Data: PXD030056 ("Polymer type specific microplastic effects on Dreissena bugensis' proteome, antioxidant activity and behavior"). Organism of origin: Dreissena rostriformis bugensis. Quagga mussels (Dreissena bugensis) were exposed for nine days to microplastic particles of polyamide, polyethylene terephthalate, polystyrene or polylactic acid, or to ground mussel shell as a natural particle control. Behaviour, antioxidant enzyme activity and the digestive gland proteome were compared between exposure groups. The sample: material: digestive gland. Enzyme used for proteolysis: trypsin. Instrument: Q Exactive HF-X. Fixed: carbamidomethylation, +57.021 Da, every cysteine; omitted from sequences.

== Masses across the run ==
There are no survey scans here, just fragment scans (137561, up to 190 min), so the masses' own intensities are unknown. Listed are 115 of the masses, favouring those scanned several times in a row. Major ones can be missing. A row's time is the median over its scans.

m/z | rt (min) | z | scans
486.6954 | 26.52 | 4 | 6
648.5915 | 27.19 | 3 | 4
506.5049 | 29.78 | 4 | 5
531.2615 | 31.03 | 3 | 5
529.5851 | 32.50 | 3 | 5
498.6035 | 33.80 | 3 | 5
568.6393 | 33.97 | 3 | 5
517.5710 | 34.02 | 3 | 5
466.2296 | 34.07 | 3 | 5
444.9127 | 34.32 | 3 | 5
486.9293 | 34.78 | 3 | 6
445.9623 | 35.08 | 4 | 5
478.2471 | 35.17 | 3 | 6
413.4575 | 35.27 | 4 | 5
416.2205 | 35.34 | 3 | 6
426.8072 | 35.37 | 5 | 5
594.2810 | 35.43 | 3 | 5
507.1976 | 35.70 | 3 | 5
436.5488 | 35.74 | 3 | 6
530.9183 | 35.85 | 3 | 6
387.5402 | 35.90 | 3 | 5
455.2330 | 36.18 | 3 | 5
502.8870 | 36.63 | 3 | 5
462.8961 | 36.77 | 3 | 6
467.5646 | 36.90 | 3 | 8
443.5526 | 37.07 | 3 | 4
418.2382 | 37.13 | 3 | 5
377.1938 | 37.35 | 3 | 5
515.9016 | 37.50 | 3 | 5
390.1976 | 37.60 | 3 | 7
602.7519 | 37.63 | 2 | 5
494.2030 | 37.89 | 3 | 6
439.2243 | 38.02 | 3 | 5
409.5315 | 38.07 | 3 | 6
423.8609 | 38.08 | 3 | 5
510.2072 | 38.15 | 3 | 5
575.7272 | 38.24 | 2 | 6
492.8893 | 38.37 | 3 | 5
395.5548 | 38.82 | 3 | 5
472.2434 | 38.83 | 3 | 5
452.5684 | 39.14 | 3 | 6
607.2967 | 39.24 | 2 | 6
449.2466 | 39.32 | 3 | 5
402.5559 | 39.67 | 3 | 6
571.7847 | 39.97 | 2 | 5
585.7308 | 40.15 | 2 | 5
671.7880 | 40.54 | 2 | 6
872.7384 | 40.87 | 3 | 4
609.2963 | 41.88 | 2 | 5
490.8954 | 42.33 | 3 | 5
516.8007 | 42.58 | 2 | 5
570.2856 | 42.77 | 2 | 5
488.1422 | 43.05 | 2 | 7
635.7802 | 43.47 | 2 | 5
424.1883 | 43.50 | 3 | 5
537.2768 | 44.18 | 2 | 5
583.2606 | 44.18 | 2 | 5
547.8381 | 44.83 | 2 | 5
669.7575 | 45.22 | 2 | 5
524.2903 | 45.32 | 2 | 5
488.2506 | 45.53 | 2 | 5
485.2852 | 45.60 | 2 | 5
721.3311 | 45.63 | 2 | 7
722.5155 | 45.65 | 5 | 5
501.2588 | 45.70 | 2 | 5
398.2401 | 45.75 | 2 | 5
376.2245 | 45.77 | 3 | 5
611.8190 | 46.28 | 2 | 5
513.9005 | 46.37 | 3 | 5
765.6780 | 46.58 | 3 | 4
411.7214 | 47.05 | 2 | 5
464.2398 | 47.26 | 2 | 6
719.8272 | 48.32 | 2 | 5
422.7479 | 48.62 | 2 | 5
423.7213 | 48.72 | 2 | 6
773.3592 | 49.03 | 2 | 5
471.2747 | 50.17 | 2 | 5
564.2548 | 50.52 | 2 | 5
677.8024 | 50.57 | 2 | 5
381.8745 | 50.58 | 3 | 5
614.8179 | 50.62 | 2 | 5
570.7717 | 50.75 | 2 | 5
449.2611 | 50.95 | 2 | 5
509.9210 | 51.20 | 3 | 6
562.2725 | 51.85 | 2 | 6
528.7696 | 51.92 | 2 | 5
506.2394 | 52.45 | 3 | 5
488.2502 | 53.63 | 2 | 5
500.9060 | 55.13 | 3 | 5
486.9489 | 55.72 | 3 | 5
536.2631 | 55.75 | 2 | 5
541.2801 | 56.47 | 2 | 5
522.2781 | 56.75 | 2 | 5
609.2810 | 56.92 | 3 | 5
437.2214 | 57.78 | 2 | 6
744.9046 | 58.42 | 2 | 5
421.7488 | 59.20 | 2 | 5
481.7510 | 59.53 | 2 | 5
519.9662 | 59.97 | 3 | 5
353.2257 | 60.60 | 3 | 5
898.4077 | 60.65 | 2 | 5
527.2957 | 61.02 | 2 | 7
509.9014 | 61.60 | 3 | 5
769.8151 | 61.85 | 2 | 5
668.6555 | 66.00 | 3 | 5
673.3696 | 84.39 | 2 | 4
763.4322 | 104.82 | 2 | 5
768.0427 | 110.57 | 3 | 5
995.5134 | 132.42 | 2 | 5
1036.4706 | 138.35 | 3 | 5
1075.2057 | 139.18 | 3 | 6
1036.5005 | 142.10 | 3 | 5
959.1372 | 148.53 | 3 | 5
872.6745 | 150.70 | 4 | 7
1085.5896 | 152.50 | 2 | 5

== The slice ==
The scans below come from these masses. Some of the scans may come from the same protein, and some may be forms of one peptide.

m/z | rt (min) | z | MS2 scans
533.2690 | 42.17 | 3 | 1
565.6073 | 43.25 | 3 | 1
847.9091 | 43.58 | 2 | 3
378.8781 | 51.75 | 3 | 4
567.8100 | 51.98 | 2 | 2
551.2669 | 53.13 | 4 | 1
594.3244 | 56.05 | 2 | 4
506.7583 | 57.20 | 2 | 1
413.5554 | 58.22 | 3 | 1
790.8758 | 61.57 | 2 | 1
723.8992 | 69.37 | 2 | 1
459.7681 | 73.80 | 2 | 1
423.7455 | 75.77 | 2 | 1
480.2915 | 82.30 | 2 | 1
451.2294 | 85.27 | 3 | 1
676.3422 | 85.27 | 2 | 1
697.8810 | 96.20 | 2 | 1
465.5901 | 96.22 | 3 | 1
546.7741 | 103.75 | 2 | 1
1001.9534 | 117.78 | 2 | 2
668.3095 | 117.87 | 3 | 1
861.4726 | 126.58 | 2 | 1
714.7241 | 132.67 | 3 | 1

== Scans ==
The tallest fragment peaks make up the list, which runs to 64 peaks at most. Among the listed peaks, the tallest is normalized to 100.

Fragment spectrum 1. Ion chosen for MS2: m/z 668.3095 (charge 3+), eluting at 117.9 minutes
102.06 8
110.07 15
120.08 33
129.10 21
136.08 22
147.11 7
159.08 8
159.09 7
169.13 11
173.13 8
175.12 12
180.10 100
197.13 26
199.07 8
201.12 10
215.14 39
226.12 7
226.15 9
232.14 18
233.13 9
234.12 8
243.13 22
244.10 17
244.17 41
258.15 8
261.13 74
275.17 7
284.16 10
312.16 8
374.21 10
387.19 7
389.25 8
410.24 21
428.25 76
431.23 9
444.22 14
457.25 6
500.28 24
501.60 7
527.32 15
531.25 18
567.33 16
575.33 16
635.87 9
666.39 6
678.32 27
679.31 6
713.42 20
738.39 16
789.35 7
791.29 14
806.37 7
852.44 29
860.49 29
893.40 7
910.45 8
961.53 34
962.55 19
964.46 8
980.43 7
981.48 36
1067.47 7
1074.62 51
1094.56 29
Best candidate: [+42.0106]-SSIGTGYDLSSSQFSPDGR
Posterior probability: 90%
Labelled peaks: 102.06 is a1, 120.08 is Imm-F, 136.08 is Imm-Y, 175.12 is y1, 199.07 is b2-H2O, 232.14 is y2, 312.16 is b3-H2O, 387.19 is b4, 444.22 is y4, 531.25 is y5, 678.32 is y6, 789.35 is y7-NH3, 806.37 is y7, 893.40 is y8, 980.43 is y9, 1067.47 is y10

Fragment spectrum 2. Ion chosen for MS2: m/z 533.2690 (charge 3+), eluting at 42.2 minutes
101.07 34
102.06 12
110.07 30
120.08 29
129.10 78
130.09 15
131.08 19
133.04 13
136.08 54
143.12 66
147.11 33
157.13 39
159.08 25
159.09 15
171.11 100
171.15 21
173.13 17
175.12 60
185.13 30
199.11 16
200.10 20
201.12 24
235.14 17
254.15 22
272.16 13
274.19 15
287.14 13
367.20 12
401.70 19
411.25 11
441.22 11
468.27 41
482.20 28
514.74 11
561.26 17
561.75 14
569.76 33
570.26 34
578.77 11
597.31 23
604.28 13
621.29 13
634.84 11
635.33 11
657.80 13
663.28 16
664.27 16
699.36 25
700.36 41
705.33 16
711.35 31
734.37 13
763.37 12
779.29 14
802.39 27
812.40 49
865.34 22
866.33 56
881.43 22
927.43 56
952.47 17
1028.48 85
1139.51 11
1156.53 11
Best candidate: VALSAQTDTNEGHVR
Posterior probability: 99%
Labelled peaks: 101.07 is Imm-Q, 102.06 is Imm-E, 110.07 is Imm-H, 131.08 is internal-SA-CO, 143.12 is a2, 157.13 is internal-AL-CO, 159.08 is internal-SA, 171.11 is b2, 173.13 is internal-LS-CO, 175.12 is y1, 185.13 is internal-AL, 200.10 is internal-AQ, 201.12 is internal-LS, 254.15 is internal-ALS-H2O, 272.16 is internal-ALS, 274.19 is y2, 287.14 is internal-SAQ, 411.25 is y3, 468.27 is y4, 514.74 is y9++, 569.76 is y10-H2O++, 570.26 is y10-NH3++, 578.77 is y10++, 597.31 is y5, 657.80 is y12++, 711.35 is y6, 812.40 is y7, 927.43 is y8, 1028.48 is y9, 1139.51 is y10-NH3, 1156.53 is y10

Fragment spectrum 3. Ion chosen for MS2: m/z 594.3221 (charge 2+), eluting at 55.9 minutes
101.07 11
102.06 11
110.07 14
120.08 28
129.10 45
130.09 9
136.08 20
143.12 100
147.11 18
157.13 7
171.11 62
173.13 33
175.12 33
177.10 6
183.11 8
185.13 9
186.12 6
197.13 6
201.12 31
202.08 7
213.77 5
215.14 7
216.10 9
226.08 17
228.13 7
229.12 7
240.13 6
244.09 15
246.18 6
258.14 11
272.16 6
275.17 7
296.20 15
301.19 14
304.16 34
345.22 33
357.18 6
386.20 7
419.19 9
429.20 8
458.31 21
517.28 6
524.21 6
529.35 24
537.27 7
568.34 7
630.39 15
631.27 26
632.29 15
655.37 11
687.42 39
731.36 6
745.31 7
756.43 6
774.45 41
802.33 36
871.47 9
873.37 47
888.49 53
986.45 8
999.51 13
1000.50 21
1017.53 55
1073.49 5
Best candidate: AVENSGTAIGIR
Posterior probability: 99%
Labelled peaks: 102.06 is Imm-E, 143.12 is a2, 157.13 is internal-AI-CO, 171.11 is b2, 175.12 is y1, 185.13 is internal-AI, 202.08 is internal-NS, 216.10 is internal-EN-CO, 226.08 is internal-EN-H2O, 229.12 is internal-VE, 244.09 is internal-EN, 272.16 is a3, 345.22 is y3, 458.31 is y4, 529.35 is y5, 630.39 is y6, 687.42 is y7, 756.43 is y8-H2O, 774.45 is y8, 871.47 is y9-NH3, 888.49 is y9, 1000.50 is y10-NH3, 1017.53 is y10
Another precursor seems to contribute: LSIAGNPDDER [z=2] - 201.12 is b2, 304.16 is y2, 419.19 is y3, 631.27 is y5, 745.31 is y6, 802.33 is y7, 873.37 is y8, 986.45 is y9, 1073.49 is y10

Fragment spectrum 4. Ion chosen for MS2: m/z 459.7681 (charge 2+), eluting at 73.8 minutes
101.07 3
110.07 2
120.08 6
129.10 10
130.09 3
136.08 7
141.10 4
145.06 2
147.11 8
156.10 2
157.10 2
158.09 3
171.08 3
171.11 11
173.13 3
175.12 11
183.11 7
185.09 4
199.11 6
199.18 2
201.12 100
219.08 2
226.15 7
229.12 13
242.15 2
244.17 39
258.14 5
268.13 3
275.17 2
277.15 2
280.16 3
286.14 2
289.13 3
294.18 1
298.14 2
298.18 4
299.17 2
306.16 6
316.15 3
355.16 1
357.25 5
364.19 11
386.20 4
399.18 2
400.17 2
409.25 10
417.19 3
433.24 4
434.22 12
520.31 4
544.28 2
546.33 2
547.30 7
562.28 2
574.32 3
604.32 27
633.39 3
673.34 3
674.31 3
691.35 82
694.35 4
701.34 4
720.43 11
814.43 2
Best candidate: TPSLYIPK
Posterior probability: 99%
Labelled peaks: 129.10 is y1-H2O, 130.09 is y1-NH3, 136.08 is Imm-Y, 147.11 is y1, 171.11 is a2, 199.11 is b2, 226.15 is y2-H2O, 244.17 is y2, 258.14 is a3, 268.13 is b3-H2O, 280.16 is internal-PSL-H2O, 286.14 is b3, 298.18 is internal-PSL, 357.25 is y3, 364.19 is internal-SLY, 409.25 is y7++, 520.31 is y4, 544.28 is b5-H2O, 562.28 is b5, 574.32 is internal-PSLYI, 633.39 is y5, 720.43 is y6

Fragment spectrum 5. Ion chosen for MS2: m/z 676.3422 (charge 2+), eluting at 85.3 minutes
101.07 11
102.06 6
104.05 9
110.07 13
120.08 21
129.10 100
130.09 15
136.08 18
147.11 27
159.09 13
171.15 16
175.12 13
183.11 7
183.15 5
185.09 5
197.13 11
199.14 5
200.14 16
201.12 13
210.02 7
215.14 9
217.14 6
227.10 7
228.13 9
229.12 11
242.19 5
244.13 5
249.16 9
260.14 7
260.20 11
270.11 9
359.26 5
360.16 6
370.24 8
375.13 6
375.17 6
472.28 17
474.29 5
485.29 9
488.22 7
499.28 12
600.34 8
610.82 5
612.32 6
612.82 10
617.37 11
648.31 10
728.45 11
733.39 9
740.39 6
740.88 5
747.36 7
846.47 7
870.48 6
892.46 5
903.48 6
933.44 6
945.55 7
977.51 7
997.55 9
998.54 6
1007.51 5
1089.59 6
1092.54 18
Best candidate: MKDMLCVDLVK
Posterior probability: 98%
Labelled peaks: 104.05 is Imm-M, 129.10 is y1-H2O, 130.09 is y1-NH3, 147.11 is y1, 260.14 is b2, 359.26 is y3, 375.17 is b3, 474.29 is y4, 488.22 is b8-H2O++, 610.82 is y10++, 733.39 is y6, 846.47 is y7, 977.51 is y8, 1092.54 is y9

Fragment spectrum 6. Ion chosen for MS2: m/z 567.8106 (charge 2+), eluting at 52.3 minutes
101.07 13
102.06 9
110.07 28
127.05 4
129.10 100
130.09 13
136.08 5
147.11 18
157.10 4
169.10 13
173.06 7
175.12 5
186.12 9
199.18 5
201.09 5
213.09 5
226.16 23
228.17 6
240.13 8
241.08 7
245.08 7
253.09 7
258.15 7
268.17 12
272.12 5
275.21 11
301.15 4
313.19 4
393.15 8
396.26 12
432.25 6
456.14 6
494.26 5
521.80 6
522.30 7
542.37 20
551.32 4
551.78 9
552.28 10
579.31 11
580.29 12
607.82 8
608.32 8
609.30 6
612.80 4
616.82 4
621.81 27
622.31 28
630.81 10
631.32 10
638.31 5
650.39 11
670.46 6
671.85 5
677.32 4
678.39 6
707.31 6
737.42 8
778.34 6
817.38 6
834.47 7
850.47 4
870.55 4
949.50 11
Best candidate: GKDGVVFGVEK
Posterior probability: 99%
Labelled peaks: 102.06 is Imm-E, 129.10 is y1-H2O, 130.09 is y1-NH3, 147.11 is y1, 169.10 is b2-NH3, 186.12 is b2, 258.15 is y2-H2O, 301.15 is b3, 432.25 is y4, 579.31 is y5, 678.39 is y6, 834.47 is y8, 949.50 is y9

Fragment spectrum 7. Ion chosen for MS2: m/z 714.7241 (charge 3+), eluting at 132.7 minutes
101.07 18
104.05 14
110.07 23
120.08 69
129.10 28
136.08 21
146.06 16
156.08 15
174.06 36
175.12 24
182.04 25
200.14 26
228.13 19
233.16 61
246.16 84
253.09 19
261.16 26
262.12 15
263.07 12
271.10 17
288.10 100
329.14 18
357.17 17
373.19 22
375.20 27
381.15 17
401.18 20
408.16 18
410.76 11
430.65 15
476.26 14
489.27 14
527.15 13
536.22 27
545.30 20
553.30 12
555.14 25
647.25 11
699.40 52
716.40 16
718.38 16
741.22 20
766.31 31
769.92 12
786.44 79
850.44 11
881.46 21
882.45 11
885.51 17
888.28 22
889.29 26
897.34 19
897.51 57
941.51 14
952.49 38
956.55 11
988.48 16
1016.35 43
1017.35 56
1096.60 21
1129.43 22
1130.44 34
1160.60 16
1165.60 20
Best candidate: IFNIDKHIGM[+15.9949]AVAGLLADAR at M+1
Posterior probability: 99%
Labelled peaks: 104.05 is Imm-M, 110.07 is Imm-H, 120.08 is Imm-F, 175.12 is y1, 228.13 is internal-VAG, 233.16 is a2, 246.16 is y2, 261.16 is b2, 375.20 is b3, 545.30 is y5, 769.92 is y15++, 786.44 is y8, 885.51 is y9, 956.55 is y10, 1096.60 is y12-CH4SO, 1160.60 is y12

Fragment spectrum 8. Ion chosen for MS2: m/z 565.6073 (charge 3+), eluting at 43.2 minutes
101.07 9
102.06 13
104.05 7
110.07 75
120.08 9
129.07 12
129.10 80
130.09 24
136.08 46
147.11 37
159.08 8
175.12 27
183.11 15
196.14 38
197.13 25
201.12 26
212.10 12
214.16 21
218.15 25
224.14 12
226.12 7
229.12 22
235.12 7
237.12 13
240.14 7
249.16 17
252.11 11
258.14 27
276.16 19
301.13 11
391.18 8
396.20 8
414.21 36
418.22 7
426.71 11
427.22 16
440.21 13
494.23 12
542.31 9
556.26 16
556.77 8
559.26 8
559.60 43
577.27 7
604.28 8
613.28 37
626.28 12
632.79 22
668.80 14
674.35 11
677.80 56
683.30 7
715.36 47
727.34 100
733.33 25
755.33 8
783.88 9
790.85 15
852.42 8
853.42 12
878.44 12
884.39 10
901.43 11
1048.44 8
Best candidate: QIVENAREESSNYR
Posterior probability: 99%
Labelled peaks: 101.07 is a1, 102.06 is Imm-E, 136.08 is Imm-Y, 175.12 is y1, 214.16 is a2, 224.14 is b2-H2O, 556.26 is y9++, 559.60 is precursor-H2O+++, 604.28 is y10-H2O++, 613.28 is y10++, 626.28 is y5, 668.80 is y11-H2O++, 677.80 is y11++, 727.34 is y12++, 755.33 is y6, 783.88 is y13++, 884.39 is y7

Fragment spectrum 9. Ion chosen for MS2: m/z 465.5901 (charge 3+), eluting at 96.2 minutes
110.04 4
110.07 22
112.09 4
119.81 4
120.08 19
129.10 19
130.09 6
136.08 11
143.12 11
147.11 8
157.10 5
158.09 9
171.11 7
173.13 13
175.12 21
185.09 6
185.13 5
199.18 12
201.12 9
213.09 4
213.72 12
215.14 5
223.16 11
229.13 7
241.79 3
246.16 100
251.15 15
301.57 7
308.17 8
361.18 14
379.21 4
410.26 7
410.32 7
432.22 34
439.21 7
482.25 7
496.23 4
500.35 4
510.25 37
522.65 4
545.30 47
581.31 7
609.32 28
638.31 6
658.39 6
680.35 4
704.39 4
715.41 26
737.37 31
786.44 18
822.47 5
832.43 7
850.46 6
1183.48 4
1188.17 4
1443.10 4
Best candidate: HIGMAVAGLLADAR
Posterior probability: 99%
Labelled peaks: 110.07 is Imm-H, 112.09 is Imm-R-NH3, 143.12 is internal-IG-CO, 158.09 is y1-NH3, 171.11 is internal-IG, 175.12 is y1, 185.13 is internal-LA, 223.16 is a2, 229.13 is y2-NH3, 246.16 is y2, 251.15 is b2, 308.17 is b3, 361.18 is y3, 432.22 is y4, 439.21 is b4, 482.25 is a5, 510.25 is b5, 545.30 is y5, 609.32 is b6, 658.39 is y6, 680.35 is b7, 715.41 is y7, 737.37 is b8, 786.44 is y8, 822.47 is a9, 850.46 is b9

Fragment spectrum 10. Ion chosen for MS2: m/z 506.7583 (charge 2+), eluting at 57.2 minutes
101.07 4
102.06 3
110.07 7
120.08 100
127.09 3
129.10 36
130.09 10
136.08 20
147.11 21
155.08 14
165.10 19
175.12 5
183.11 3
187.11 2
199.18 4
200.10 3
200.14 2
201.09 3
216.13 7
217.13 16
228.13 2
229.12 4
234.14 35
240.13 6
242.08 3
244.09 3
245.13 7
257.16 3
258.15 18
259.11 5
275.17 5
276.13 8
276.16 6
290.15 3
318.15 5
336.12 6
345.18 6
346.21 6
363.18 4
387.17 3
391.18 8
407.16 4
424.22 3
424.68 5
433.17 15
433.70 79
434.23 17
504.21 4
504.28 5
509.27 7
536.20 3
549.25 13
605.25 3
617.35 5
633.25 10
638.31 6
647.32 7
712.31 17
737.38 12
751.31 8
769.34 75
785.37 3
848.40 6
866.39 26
Best candidate: FQVEYAQK
Posterior probability: 99%
Labelled peaks: 101.07 is Imm-Q, 102.06 is Imm-E, 120.08 is Imm-F, 129.10 is y1-H2O, 130.09 is y1-NH3, 136.08 is Imm-Y, 147.11 is y1, 257.16 is y2-H2O, 258.15 is y2-NH3, 259.11 is b2-NH3, 275.17 is y2, 276.13 is b2, 346.21 is y3, 424.22 is y7-H2O++, 509.27 is y4, 638.31 is y5, 737.38 is y6

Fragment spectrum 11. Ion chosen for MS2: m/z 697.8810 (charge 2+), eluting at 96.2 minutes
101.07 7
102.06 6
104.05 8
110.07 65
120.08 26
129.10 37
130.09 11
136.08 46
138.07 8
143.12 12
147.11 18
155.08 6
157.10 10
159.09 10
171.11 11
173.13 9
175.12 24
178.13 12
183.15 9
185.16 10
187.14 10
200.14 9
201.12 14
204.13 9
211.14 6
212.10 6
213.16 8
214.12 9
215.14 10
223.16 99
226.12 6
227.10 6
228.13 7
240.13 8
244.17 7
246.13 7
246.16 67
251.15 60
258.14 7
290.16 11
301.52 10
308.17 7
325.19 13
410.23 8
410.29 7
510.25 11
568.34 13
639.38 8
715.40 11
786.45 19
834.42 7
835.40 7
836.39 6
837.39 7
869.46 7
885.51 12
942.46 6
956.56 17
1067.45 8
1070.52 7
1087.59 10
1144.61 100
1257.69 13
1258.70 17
Same neutral mass as scan 9, at another charge and at about the same time. Shared peaks include that scan's b2, b3, b5, y1, y2, y7 and y8.
Best candidate: HIGMAVAGLLADAR
Posterior probability: 99%
Labelled peaks: 104.05 is Imm-M, 110.07 is Imm-H, 143.12 is internal-IG-CO, 171.11 is internal-IG, 175.12 is y1, 223.16 is a2, 228.13 is internal-VAG, 246.16 is y2, 251.15 is b2, 290.16 is b3-H2O, 308.17 is b3, 510.25 is b5, 715.40 is y7, 786.45 is y8, 885.51 is y9, 956.56 is y10, 1087.59 is y11, 1144.61 is y12, 1257.69 is y13, 1258.70 is y13 iso1

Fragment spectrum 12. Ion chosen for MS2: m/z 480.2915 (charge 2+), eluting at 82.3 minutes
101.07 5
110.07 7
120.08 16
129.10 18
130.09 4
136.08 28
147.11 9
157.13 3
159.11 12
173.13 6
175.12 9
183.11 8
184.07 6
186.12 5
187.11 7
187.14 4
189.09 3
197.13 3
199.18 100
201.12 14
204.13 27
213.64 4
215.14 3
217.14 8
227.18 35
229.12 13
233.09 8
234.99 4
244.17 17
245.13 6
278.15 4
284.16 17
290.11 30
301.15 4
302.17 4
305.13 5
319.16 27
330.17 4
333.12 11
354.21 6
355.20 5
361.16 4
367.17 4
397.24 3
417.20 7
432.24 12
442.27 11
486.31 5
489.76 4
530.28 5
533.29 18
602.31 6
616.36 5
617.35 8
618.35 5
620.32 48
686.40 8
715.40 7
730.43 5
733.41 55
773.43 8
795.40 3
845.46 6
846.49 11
Best candidate: LLISTLDGK
Posterior probability: 99%
Labelled peaks: 129.10 is y1-H2O, 130.09 is y1-NH3, 147.11 is y1, 173.13 is internal-IS-CO, 183.11 is internal-IS-H2O, 186.12 is y2-H2O, 187.11 is y2-NH3, 187.14 is internal-TL-CO, 189.09 is internal-ST, 197.13 is internal-TL-H2O, 199.18 is a2, 201.12 is internal-IS, 204.13 is y2, 215.14 is internal-TL, 227.18 is b2, 229.12 is internal-LD, 284.16 is internal-IST-H2O, 301.15 is y3-H2O, 302.17 is internal-IST, 319.16 is y3, 330.17 is internal-TLD, 417.20 is internal-STLD, 432.24 is y4, 533.29 is y5, 602.31 is y6-H2O, 620.32 is y6, 715.40 is y7-H2O, 733.41 is y7, 846.49 is y8

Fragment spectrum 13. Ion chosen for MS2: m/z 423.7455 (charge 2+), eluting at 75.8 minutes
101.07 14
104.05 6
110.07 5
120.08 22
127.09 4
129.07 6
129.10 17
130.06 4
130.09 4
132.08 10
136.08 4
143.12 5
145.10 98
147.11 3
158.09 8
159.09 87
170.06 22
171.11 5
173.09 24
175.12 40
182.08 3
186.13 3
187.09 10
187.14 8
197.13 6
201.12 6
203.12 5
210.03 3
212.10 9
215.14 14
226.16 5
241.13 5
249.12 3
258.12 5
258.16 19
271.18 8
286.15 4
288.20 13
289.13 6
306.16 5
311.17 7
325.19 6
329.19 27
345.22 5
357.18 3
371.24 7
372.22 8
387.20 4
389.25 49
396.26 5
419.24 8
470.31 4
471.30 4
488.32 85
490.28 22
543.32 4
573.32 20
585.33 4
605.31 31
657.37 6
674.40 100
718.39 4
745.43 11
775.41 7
Best candidate: TAWVTLR
Posterior probability: 99%
Labelled peaks: 145.10 is a2, 158.09 is y1-NH3, 159.09 is Imm-W, 173.09 is b2, 175.12 is y1, 187.14 is internal-TL-CO, 197.13 is internal-TL-H2O, 201.12 is internal-VT, 215.14 is internal-TL, 258.12 is internal-AW, 258.16 is internal-WV-CO, 271.18 is y2-NH3, 286.15 is internal-WV, 288.20 is y2, 329.19 is y5-NH3++, 371.24 is y3-H2O, 372.22 is y3-NH3, 387.20 is internal-WVT, 389.25 is y3, 470.31 is y4-H2O, 488.32 is y4, 657.37 is y5-NH3, 674.40 is y5, 745.43 is y6
Another precursor seems to contribute: AGLDAIMR [z=2] - 129.07 is b2, 306.16 is y2, 357.18 is b4, 419.24 is y3, 490.28 is y4, 605.31 is y5, 718.39 is y6, 775.41 is y7

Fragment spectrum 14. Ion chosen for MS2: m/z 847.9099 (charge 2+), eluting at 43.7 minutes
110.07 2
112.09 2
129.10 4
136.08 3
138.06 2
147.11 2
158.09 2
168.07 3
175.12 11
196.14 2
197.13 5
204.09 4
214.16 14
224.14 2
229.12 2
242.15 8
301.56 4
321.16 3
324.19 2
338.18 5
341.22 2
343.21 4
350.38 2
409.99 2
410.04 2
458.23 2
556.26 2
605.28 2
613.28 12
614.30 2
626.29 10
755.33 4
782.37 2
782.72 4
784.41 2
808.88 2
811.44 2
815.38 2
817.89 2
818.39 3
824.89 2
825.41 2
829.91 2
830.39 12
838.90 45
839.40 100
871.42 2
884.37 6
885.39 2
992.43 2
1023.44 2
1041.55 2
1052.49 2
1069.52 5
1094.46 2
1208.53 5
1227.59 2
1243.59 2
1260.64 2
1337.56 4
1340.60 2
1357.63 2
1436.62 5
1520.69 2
Same neutral mass as scan 8, at another charge and at about the same time. Shared peaks include that scan's y1, y5, y6, y7, y9++ and y10++.
Best candidate: QIVENAREESSNYR
Posterior probability: 99%
Labelled peaks: 112.09 is Imm-R-NH3, 136.08 is Imm-Y, 158.09 is y1-NH3, 175.12 is y1, 214.16 is a2, 224.14 is b2-H2O, 229.12 is internal-VE, 242.15 is b2, 321.16 is y2-NH3, 324.19 is b3-NH3, 338.18 is y2, 341.22 is b3, 556.26 is y9++, 613.28 is y10++, 626.29 is y5, 755.33 is y6, 811.44 is b7, 838.90 is precursor-H2O++, 839.40 is precursor-NH3++, 884.37 is y7, 1023.44 is y8-NH3, 1069.52 is b9, 1208.53 is y10-NH3, 1243.59 is b11, 1337.56 is y11-NH3, 1340.60 is b12-NH3, 1357.63 is b12, 1436.62 is y12-NH3, 1520.69 is b13

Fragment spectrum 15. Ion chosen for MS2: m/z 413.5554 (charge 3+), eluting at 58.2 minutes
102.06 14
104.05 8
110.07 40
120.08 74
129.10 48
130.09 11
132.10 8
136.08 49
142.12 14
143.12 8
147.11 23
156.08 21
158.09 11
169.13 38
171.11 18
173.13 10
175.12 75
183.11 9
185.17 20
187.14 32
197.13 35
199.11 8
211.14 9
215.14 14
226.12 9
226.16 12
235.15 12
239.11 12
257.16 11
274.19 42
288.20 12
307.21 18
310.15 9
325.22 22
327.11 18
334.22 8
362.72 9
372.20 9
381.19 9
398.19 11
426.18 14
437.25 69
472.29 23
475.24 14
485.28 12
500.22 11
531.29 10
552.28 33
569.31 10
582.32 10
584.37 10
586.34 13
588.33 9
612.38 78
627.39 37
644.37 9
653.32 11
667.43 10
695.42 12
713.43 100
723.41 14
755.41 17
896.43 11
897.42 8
Best candidate: KPVFNTDYVR
Posterior probability: 99%
Labelled peaks: 120.08 is Imm-F, 136.08 is Imm-Y, 158.09 is y1-NH3, 175.12 is y1, 226.16 is b2, 257.16 is y2-NH3, 274.19 is y2, 307.21 is b3-H2O, 325.22 is b3, 437.25 is y3, 472.29 is b4, 552.28 is y4, 569.31 is b5-NH3, 586.34 is b5, 653.32 is y5, 896.43 is y7-H2O, 897.42 is y7-NH3

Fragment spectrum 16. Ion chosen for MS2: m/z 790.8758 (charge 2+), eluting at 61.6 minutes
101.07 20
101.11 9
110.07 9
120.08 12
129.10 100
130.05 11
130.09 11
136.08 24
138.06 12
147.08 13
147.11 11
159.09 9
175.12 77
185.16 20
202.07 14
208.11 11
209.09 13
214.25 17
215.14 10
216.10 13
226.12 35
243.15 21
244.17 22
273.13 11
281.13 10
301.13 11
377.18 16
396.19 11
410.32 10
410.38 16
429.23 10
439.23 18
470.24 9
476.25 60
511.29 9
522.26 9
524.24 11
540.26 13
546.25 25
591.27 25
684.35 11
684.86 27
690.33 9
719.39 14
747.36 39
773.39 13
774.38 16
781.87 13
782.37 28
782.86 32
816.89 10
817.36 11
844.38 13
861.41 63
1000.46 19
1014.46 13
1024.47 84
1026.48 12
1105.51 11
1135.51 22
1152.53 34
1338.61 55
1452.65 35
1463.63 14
Best candidate: KNWQYNGVDVSDR
Posterior probability: 99%
Labelled peaks: 101.07 is Imm-Q, 101.11 is a1, 136.08 is Imm-Y, 159.09 is Imm-W, 175.12 is y1, 226.12 is b2-NH3, 243.15 is b2, 273.13 is internal-NW-CO, 301.13 is internal-NW, 377.18 is y3, 429.23 is b3, 476.25 is y4, 540.26 is b4-NH3, 591.27 is y5, 690.33 is y6, 747.36 is y7, 781.87 is precursor-H2O++, 782.37 is precursor-NH3++, 782.86 is precursor-NH3++ iso1, 817.36 is b6-NH3, 844.38 is y8-NH3, 861.41 is y8, 1024.47 is y9, 1105.51 is b9, 1135.51 is y10-NH3, 1152.53 is y10, 1338.61 is y11, 1452.65 is y12

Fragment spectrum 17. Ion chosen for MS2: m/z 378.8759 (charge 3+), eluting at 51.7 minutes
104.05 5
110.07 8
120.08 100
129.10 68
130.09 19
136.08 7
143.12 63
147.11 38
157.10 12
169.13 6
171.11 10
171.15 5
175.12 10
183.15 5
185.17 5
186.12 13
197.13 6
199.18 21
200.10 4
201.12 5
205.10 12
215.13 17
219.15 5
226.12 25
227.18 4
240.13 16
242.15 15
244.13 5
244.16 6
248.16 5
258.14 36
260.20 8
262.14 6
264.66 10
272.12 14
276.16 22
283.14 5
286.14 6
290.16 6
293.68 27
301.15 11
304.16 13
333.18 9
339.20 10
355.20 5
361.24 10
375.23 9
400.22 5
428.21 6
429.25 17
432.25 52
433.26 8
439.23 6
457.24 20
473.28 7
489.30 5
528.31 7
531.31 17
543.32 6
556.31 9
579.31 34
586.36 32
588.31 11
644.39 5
Same neutral mass as scan 6, in a different charge state. Recurring here: that scan's b2, b3, y1, y4 and y5.
Best candidate: GKDGVVFGVEK
Posterior probability: 99%
Labelled peaks: 120.08 is Imm-F, 129.10 is y1-H2O, 130.09 is y1-NH3, 147.11 is y1, 186.12 is b2, 258.14 is y2-H2O, 272.12 is internal-DGV, 276.16 is y2, 283.14 is b3-H2O, 286.14 is internal-GVE, 290.16 is y5++, 301.15 is b3, 304.16 is internal-VFG, 375.23 is y3, 400.22 is internal-KDGV, 429.25 is a5, 432.25 is y4, 439.23 is b5-H2O, 457.24 is b5, 528.31 is a6, 556.31 is b6, 579.31 is y5

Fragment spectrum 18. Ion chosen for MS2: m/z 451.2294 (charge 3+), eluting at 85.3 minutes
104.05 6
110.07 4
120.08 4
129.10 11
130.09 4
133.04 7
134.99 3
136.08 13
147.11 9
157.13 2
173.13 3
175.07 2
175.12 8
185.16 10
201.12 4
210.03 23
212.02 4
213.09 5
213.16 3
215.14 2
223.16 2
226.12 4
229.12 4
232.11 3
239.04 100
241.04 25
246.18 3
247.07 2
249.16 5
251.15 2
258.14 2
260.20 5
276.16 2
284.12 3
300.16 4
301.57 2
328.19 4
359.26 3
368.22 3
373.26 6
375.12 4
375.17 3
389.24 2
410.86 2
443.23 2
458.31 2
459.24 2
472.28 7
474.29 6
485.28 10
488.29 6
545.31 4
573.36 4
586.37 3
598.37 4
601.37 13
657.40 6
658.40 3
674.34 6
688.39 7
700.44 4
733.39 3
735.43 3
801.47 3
Same neutral mass as scan 5, in a different charge state and at about the same time. Recurring here: that scan's b3, y1, y3, y4 and y6.
Best candidate: MKDMLCVDLVK
Posterior probability: 90%
Labelled peaks: 104.05 is Imm-M, 129.10 is y1-H2O, 130.09 is y1-NH3, 133.04 is Imm-C(cam), 147.11 is y1, 246.18 is y2, 359.26 is y3, 375.17 is b3, 474.29 is y4, 573.36 is y5, 733.39 is y6

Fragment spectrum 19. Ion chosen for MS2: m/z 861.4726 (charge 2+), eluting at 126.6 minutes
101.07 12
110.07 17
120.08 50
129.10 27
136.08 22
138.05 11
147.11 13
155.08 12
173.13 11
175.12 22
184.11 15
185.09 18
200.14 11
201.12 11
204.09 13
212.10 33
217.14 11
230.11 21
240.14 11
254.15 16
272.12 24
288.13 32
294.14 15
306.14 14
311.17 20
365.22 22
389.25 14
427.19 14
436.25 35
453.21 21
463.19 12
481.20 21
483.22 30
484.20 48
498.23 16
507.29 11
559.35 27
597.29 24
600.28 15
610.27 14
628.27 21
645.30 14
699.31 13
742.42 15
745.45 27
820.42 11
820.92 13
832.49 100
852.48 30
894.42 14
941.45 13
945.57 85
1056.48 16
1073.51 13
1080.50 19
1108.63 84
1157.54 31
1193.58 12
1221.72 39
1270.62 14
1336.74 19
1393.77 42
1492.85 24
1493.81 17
Best candidate: QTVGDLYISSVGIITR
Posterior probability: 99%
Labelled peaks: 101.07 is a1, 136.08 is Imm-Y, 173.13 is internal-TV-CO, 175.12 is y1, 201.12 is internal-TV, 212.10 is b2-H2O, 230.11 is b2, 272.12 is internal-VGD, 311.17 is b3-H2O, 389.25 is y3, 483.22 is b5-H2O, 484.20 is b5-NH3, 559.35 is y5, 597.29 is b6-NH3, 745.45 is y7, 832.49 is y8, 852.48 is precursor-H2O++, 945.57 is y9, 1108.63 is y10, 1221.72 is y11, 1336.74 is y12, 1393.77 is y13, 1492.85 is y14

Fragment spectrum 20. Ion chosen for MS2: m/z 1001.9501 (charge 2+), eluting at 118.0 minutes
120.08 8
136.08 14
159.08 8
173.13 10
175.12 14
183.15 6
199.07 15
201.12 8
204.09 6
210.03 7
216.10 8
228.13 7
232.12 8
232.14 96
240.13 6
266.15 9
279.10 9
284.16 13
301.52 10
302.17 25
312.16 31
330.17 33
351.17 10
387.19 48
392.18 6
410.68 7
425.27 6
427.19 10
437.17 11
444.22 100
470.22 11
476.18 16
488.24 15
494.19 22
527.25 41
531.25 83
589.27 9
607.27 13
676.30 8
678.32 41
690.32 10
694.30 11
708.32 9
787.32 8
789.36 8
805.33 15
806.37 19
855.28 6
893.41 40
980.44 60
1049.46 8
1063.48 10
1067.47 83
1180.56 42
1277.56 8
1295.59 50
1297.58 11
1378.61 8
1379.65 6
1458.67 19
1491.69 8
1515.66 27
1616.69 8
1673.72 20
The same neutral mass as scan 1, in a different charge state and at about the same time. The peaks in common include that scan's y2, y4, y5, y6, y7, y8, y9 and y10.
Best candidate: [+42.0106]-SSIGTGYDLSSSQFSPDGR
Posterior probability: 99%
Labelled peaks: 120.08 is Imm-F, 136.08 is Imm-Y, 159.08 is internal-GT, 173.13 is internal-SI-CO, 175.12 is y1, 199.07 is b2-H2O, 201.12 is internal-SI, 216.10 is internal-SQ, 232.14 is y2, 279.10 is internal-YD, 302.17 is a3, 312.16 is b3-H2O, 330.17 is b3, 387.19 is b4, 392.18 is internal-YDL, 427.19 is y4-NH3, 437.17 is internal-TGYD, 444.22 is y4, 470.22 is b5-H2O, 488.24 is b5, 527.25 is b6-H2O, 531.25 is y5, 678.32 is y6, 690.32 is b7-H2O, 708.32 is b7, 789.36 is y7-NH3, 805.33 is b8-H2O, 806.37 is y7, 893.41 is y8, 980.44 is y9, 1049.46 is y10-H2O, 1067.47 is y10, 1180.56 is y11, 1277.56 is y12-H2O, 1295.59 is y12, 1515.66 is y14, 1673.72 is y16

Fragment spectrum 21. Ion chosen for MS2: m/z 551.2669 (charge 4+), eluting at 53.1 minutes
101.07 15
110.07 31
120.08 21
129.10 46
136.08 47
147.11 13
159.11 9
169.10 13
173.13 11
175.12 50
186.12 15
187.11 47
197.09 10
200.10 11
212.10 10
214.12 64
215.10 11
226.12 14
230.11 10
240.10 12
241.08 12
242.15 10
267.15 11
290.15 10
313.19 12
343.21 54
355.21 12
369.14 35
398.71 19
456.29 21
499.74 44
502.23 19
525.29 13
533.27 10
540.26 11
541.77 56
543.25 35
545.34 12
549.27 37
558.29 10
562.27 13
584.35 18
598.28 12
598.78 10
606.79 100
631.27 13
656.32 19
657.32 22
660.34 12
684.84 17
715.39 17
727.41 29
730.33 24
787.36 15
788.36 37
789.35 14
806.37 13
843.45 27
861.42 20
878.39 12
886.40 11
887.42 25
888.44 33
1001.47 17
Best candidate: KNWQYNGVDVSDRDGGVHR
Posterior probability: 99%
Labelled peaks: 101.07 is Imm-Q, 110.07 is Imm-H, 136.08 is Imm-Y, 175.12 is y1, 214.12 is internal-GGV, 226.12 is b2-NH3, 398.71 is y7++, 499.74 is y9++, 525.29 is y5, 540.26 is b4-NH3, 549.27 is y10++, 606.79 is y11++, 656.32 is y12++, 684.84 is y13++, 887.42 is y16++

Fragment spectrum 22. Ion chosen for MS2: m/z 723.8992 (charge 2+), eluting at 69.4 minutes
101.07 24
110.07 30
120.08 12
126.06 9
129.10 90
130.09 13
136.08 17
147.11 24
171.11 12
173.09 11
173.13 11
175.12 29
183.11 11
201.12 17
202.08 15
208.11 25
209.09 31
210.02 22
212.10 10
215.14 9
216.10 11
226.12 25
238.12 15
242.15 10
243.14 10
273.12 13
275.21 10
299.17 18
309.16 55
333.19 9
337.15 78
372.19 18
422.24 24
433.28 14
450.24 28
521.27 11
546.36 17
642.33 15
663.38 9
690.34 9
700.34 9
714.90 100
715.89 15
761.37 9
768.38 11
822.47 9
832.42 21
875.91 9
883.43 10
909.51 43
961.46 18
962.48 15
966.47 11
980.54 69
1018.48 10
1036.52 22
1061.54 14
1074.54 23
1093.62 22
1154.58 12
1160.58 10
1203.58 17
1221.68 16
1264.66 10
Best candidate: QPGAIASFEIGSK[+14.0157]K
Posterior probability: 30%
Labelled peaks: 101.07 is a1, 120.08 is Imm-F, 129.10 is y1-H2O, 130.09 is y1-NH3, 147.11 is y1, 171.11 is internal-IG, 208.11 is b2-H2O, 209.09 is b2-NH3, 226.12 is b2, 242.15 is internal-GAI, 337.15 is b4-NH3, 433.28 is y4, 450.24 is b5-NH3, 521.27 is b6-NH3, 546.36 is y5, 642.33 is b13-NH3++, 714.90 is precursor-H2O++, 822.47 is y7, 883.43 is b9-H2O, 909.51 is y8, 980.54 is y9, 1093.62 is y10, 1221.68 is y12

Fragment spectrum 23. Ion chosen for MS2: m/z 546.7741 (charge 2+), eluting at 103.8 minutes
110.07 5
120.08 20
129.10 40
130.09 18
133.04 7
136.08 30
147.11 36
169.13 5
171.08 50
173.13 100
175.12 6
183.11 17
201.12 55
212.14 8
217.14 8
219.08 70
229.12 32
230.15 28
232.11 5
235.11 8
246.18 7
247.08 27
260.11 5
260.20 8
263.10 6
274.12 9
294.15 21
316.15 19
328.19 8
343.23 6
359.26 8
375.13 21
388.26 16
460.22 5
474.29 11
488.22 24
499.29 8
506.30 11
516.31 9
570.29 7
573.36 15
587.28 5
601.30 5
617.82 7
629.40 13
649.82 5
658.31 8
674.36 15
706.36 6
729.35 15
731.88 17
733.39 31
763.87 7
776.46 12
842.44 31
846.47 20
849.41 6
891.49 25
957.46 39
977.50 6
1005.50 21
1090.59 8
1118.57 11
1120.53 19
Compared with scan 18, the neutral mass is about 259.13 Da lighter. Shared peaks include scan 18's y1, y2, y3, y4, y5 and y6.
Best candidate: DMLCVDLVK
Posterior probability: 99%
Labelled peaks: 129.10 is y1-H2O, 130.09 is y1-NH3, 133.04 is Imm-C(cam), 147.11 is y1, 219.08 is a2, 246.18 is y2, 247.08 is b2, 328.19 is internal-VDL, 359.26 is y3, 375.13 is internal-CVD, 474.29 is y4, 488.22 is internal-LCVD, 573.36 is y5, 733.39 is y6, 846.47 is y7, 977.50 is y8
Another precursor seems to contribute: SLDFIQGALK [z=2] - 201.12 is b2, 260.20 is y2, 316.15 is b3, 388.26 is y4, 516.31 is y5, 629.40 is y6, 776.46 is y7, 891.49 is y8

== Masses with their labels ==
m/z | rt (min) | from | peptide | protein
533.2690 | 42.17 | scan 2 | VALSAQTDTNEGHVR | Choice-of-anchor I domain-containing protein (A0A9D4KM07)
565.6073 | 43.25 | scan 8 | QIVENAREESSNYR | Proteasome subunit alpha type (A0A9D3YB09)
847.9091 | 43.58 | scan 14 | QIVENAREESSNYR | Proteasome subunit alpha type (A0A9D3YB09)
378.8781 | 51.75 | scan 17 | GKDGVVFGVEK | Proteasome subunit alpha type (A0A9D3YB09)
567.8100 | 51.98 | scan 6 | GKDGVVFGVEK | Proteasome subunit alpha type (A0A9D3YB09)
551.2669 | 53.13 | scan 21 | KNWQYNGVDVSDRDGGVHR | Choice-of-anchor I domain-containing protein (A0A9D4KM07)
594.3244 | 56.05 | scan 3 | AVENSGTAIGIR | Proteasome subunit alpha type (A0A9D3YB09)
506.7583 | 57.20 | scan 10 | FQVEYAQK | Proteasome subunit alpha type (A0A9D3YB09)
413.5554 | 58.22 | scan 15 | KPVFNTDYVR | Choice-of-anchor I domain-containing protein (A0A9D4KM07)
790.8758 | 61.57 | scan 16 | KNWQYNGVDVSDR | Choice-of-anchor I domain-containing protein (A0A9D4KM07)
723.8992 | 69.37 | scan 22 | QPGAIASFEIGSK[+14.0157]K (only a guess) | a variant or close relative of Choice-of-anchor I domain-containing protein (A0A9D4KM07), if the peptide is right
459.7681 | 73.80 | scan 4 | TPSLYIPK | Choice-of-anchor I domain-containing protein (A0A9D4KM07)
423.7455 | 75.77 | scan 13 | TAWVTLR | Choice-of-anchor I domain-containing protein (A0A9D4KM07)
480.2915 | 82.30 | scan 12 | LLISTLDGK | Choice-of-anchor I domain-containing protein (A0A9D4KM07)
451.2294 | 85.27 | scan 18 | MKDMLCVDLVK | Proteasome subunit alpha type (A0A9D3YB09)
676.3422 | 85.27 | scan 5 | MKDMLCVDLVK | Proteasome subunit alpha type (A0A9D3YB09)
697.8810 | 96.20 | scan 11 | HIGMAVAGLLADAR | Proteasome subunit alpha type (A0A9D3YB09)
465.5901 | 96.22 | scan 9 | HIGMAVAGLLADAR | Proteasome subunit alpha type (A0A9D3YB09)
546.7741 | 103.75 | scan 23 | DMLCVDLVK | Proteasome subunit alpha type (A0A9D3YB09)
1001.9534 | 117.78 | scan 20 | [+42.0106]-SSIGTGYDLSSSQFSPDGR | Proteasome subunit alpha type (A0A9D3YB09)
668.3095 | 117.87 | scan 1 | [+42.0106]-SSIGTGYDLSSSQFSPDGR | Proteasome subunit alpha type (A0A9D3YB09)
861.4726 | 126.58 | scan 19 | QTVGDLYISSVGIITR | Choice-of-anchor I domain-containing protein (A0A9D4KM07)
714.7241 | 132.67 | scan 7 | IFNIDKHIGM[+15.9949]AVAGLLADAR at M+1 | Proteasome subunit alpha type (A0A9D3YB09)

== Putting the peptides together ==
- Scans 1, 3, 5, 6, 7, 8, 9, 10, 11, 14, 17, 18, 20 and 23: 9 peptides of Proteasome subunit alpha type (DPMN_084568, A0A9D3YB09, Dreissena polymorpha). These scans cover residues 2-20, 22-52, 67-100 and 182-192 of its 255 residues.
- Scans 2, 4, 12, 13, 15, 16, 19 and 21: 8 peptides of Choice-of-anchor I domain-containing protein (DPMN_115196, A0A9D4KM07, Dreissena polymorpha). These scans cover residues 114-128, 223-230, 256-262, 286-304, 381-389, 435-444 and 527-542 of its 575 residues. Scan 22 may belong here too.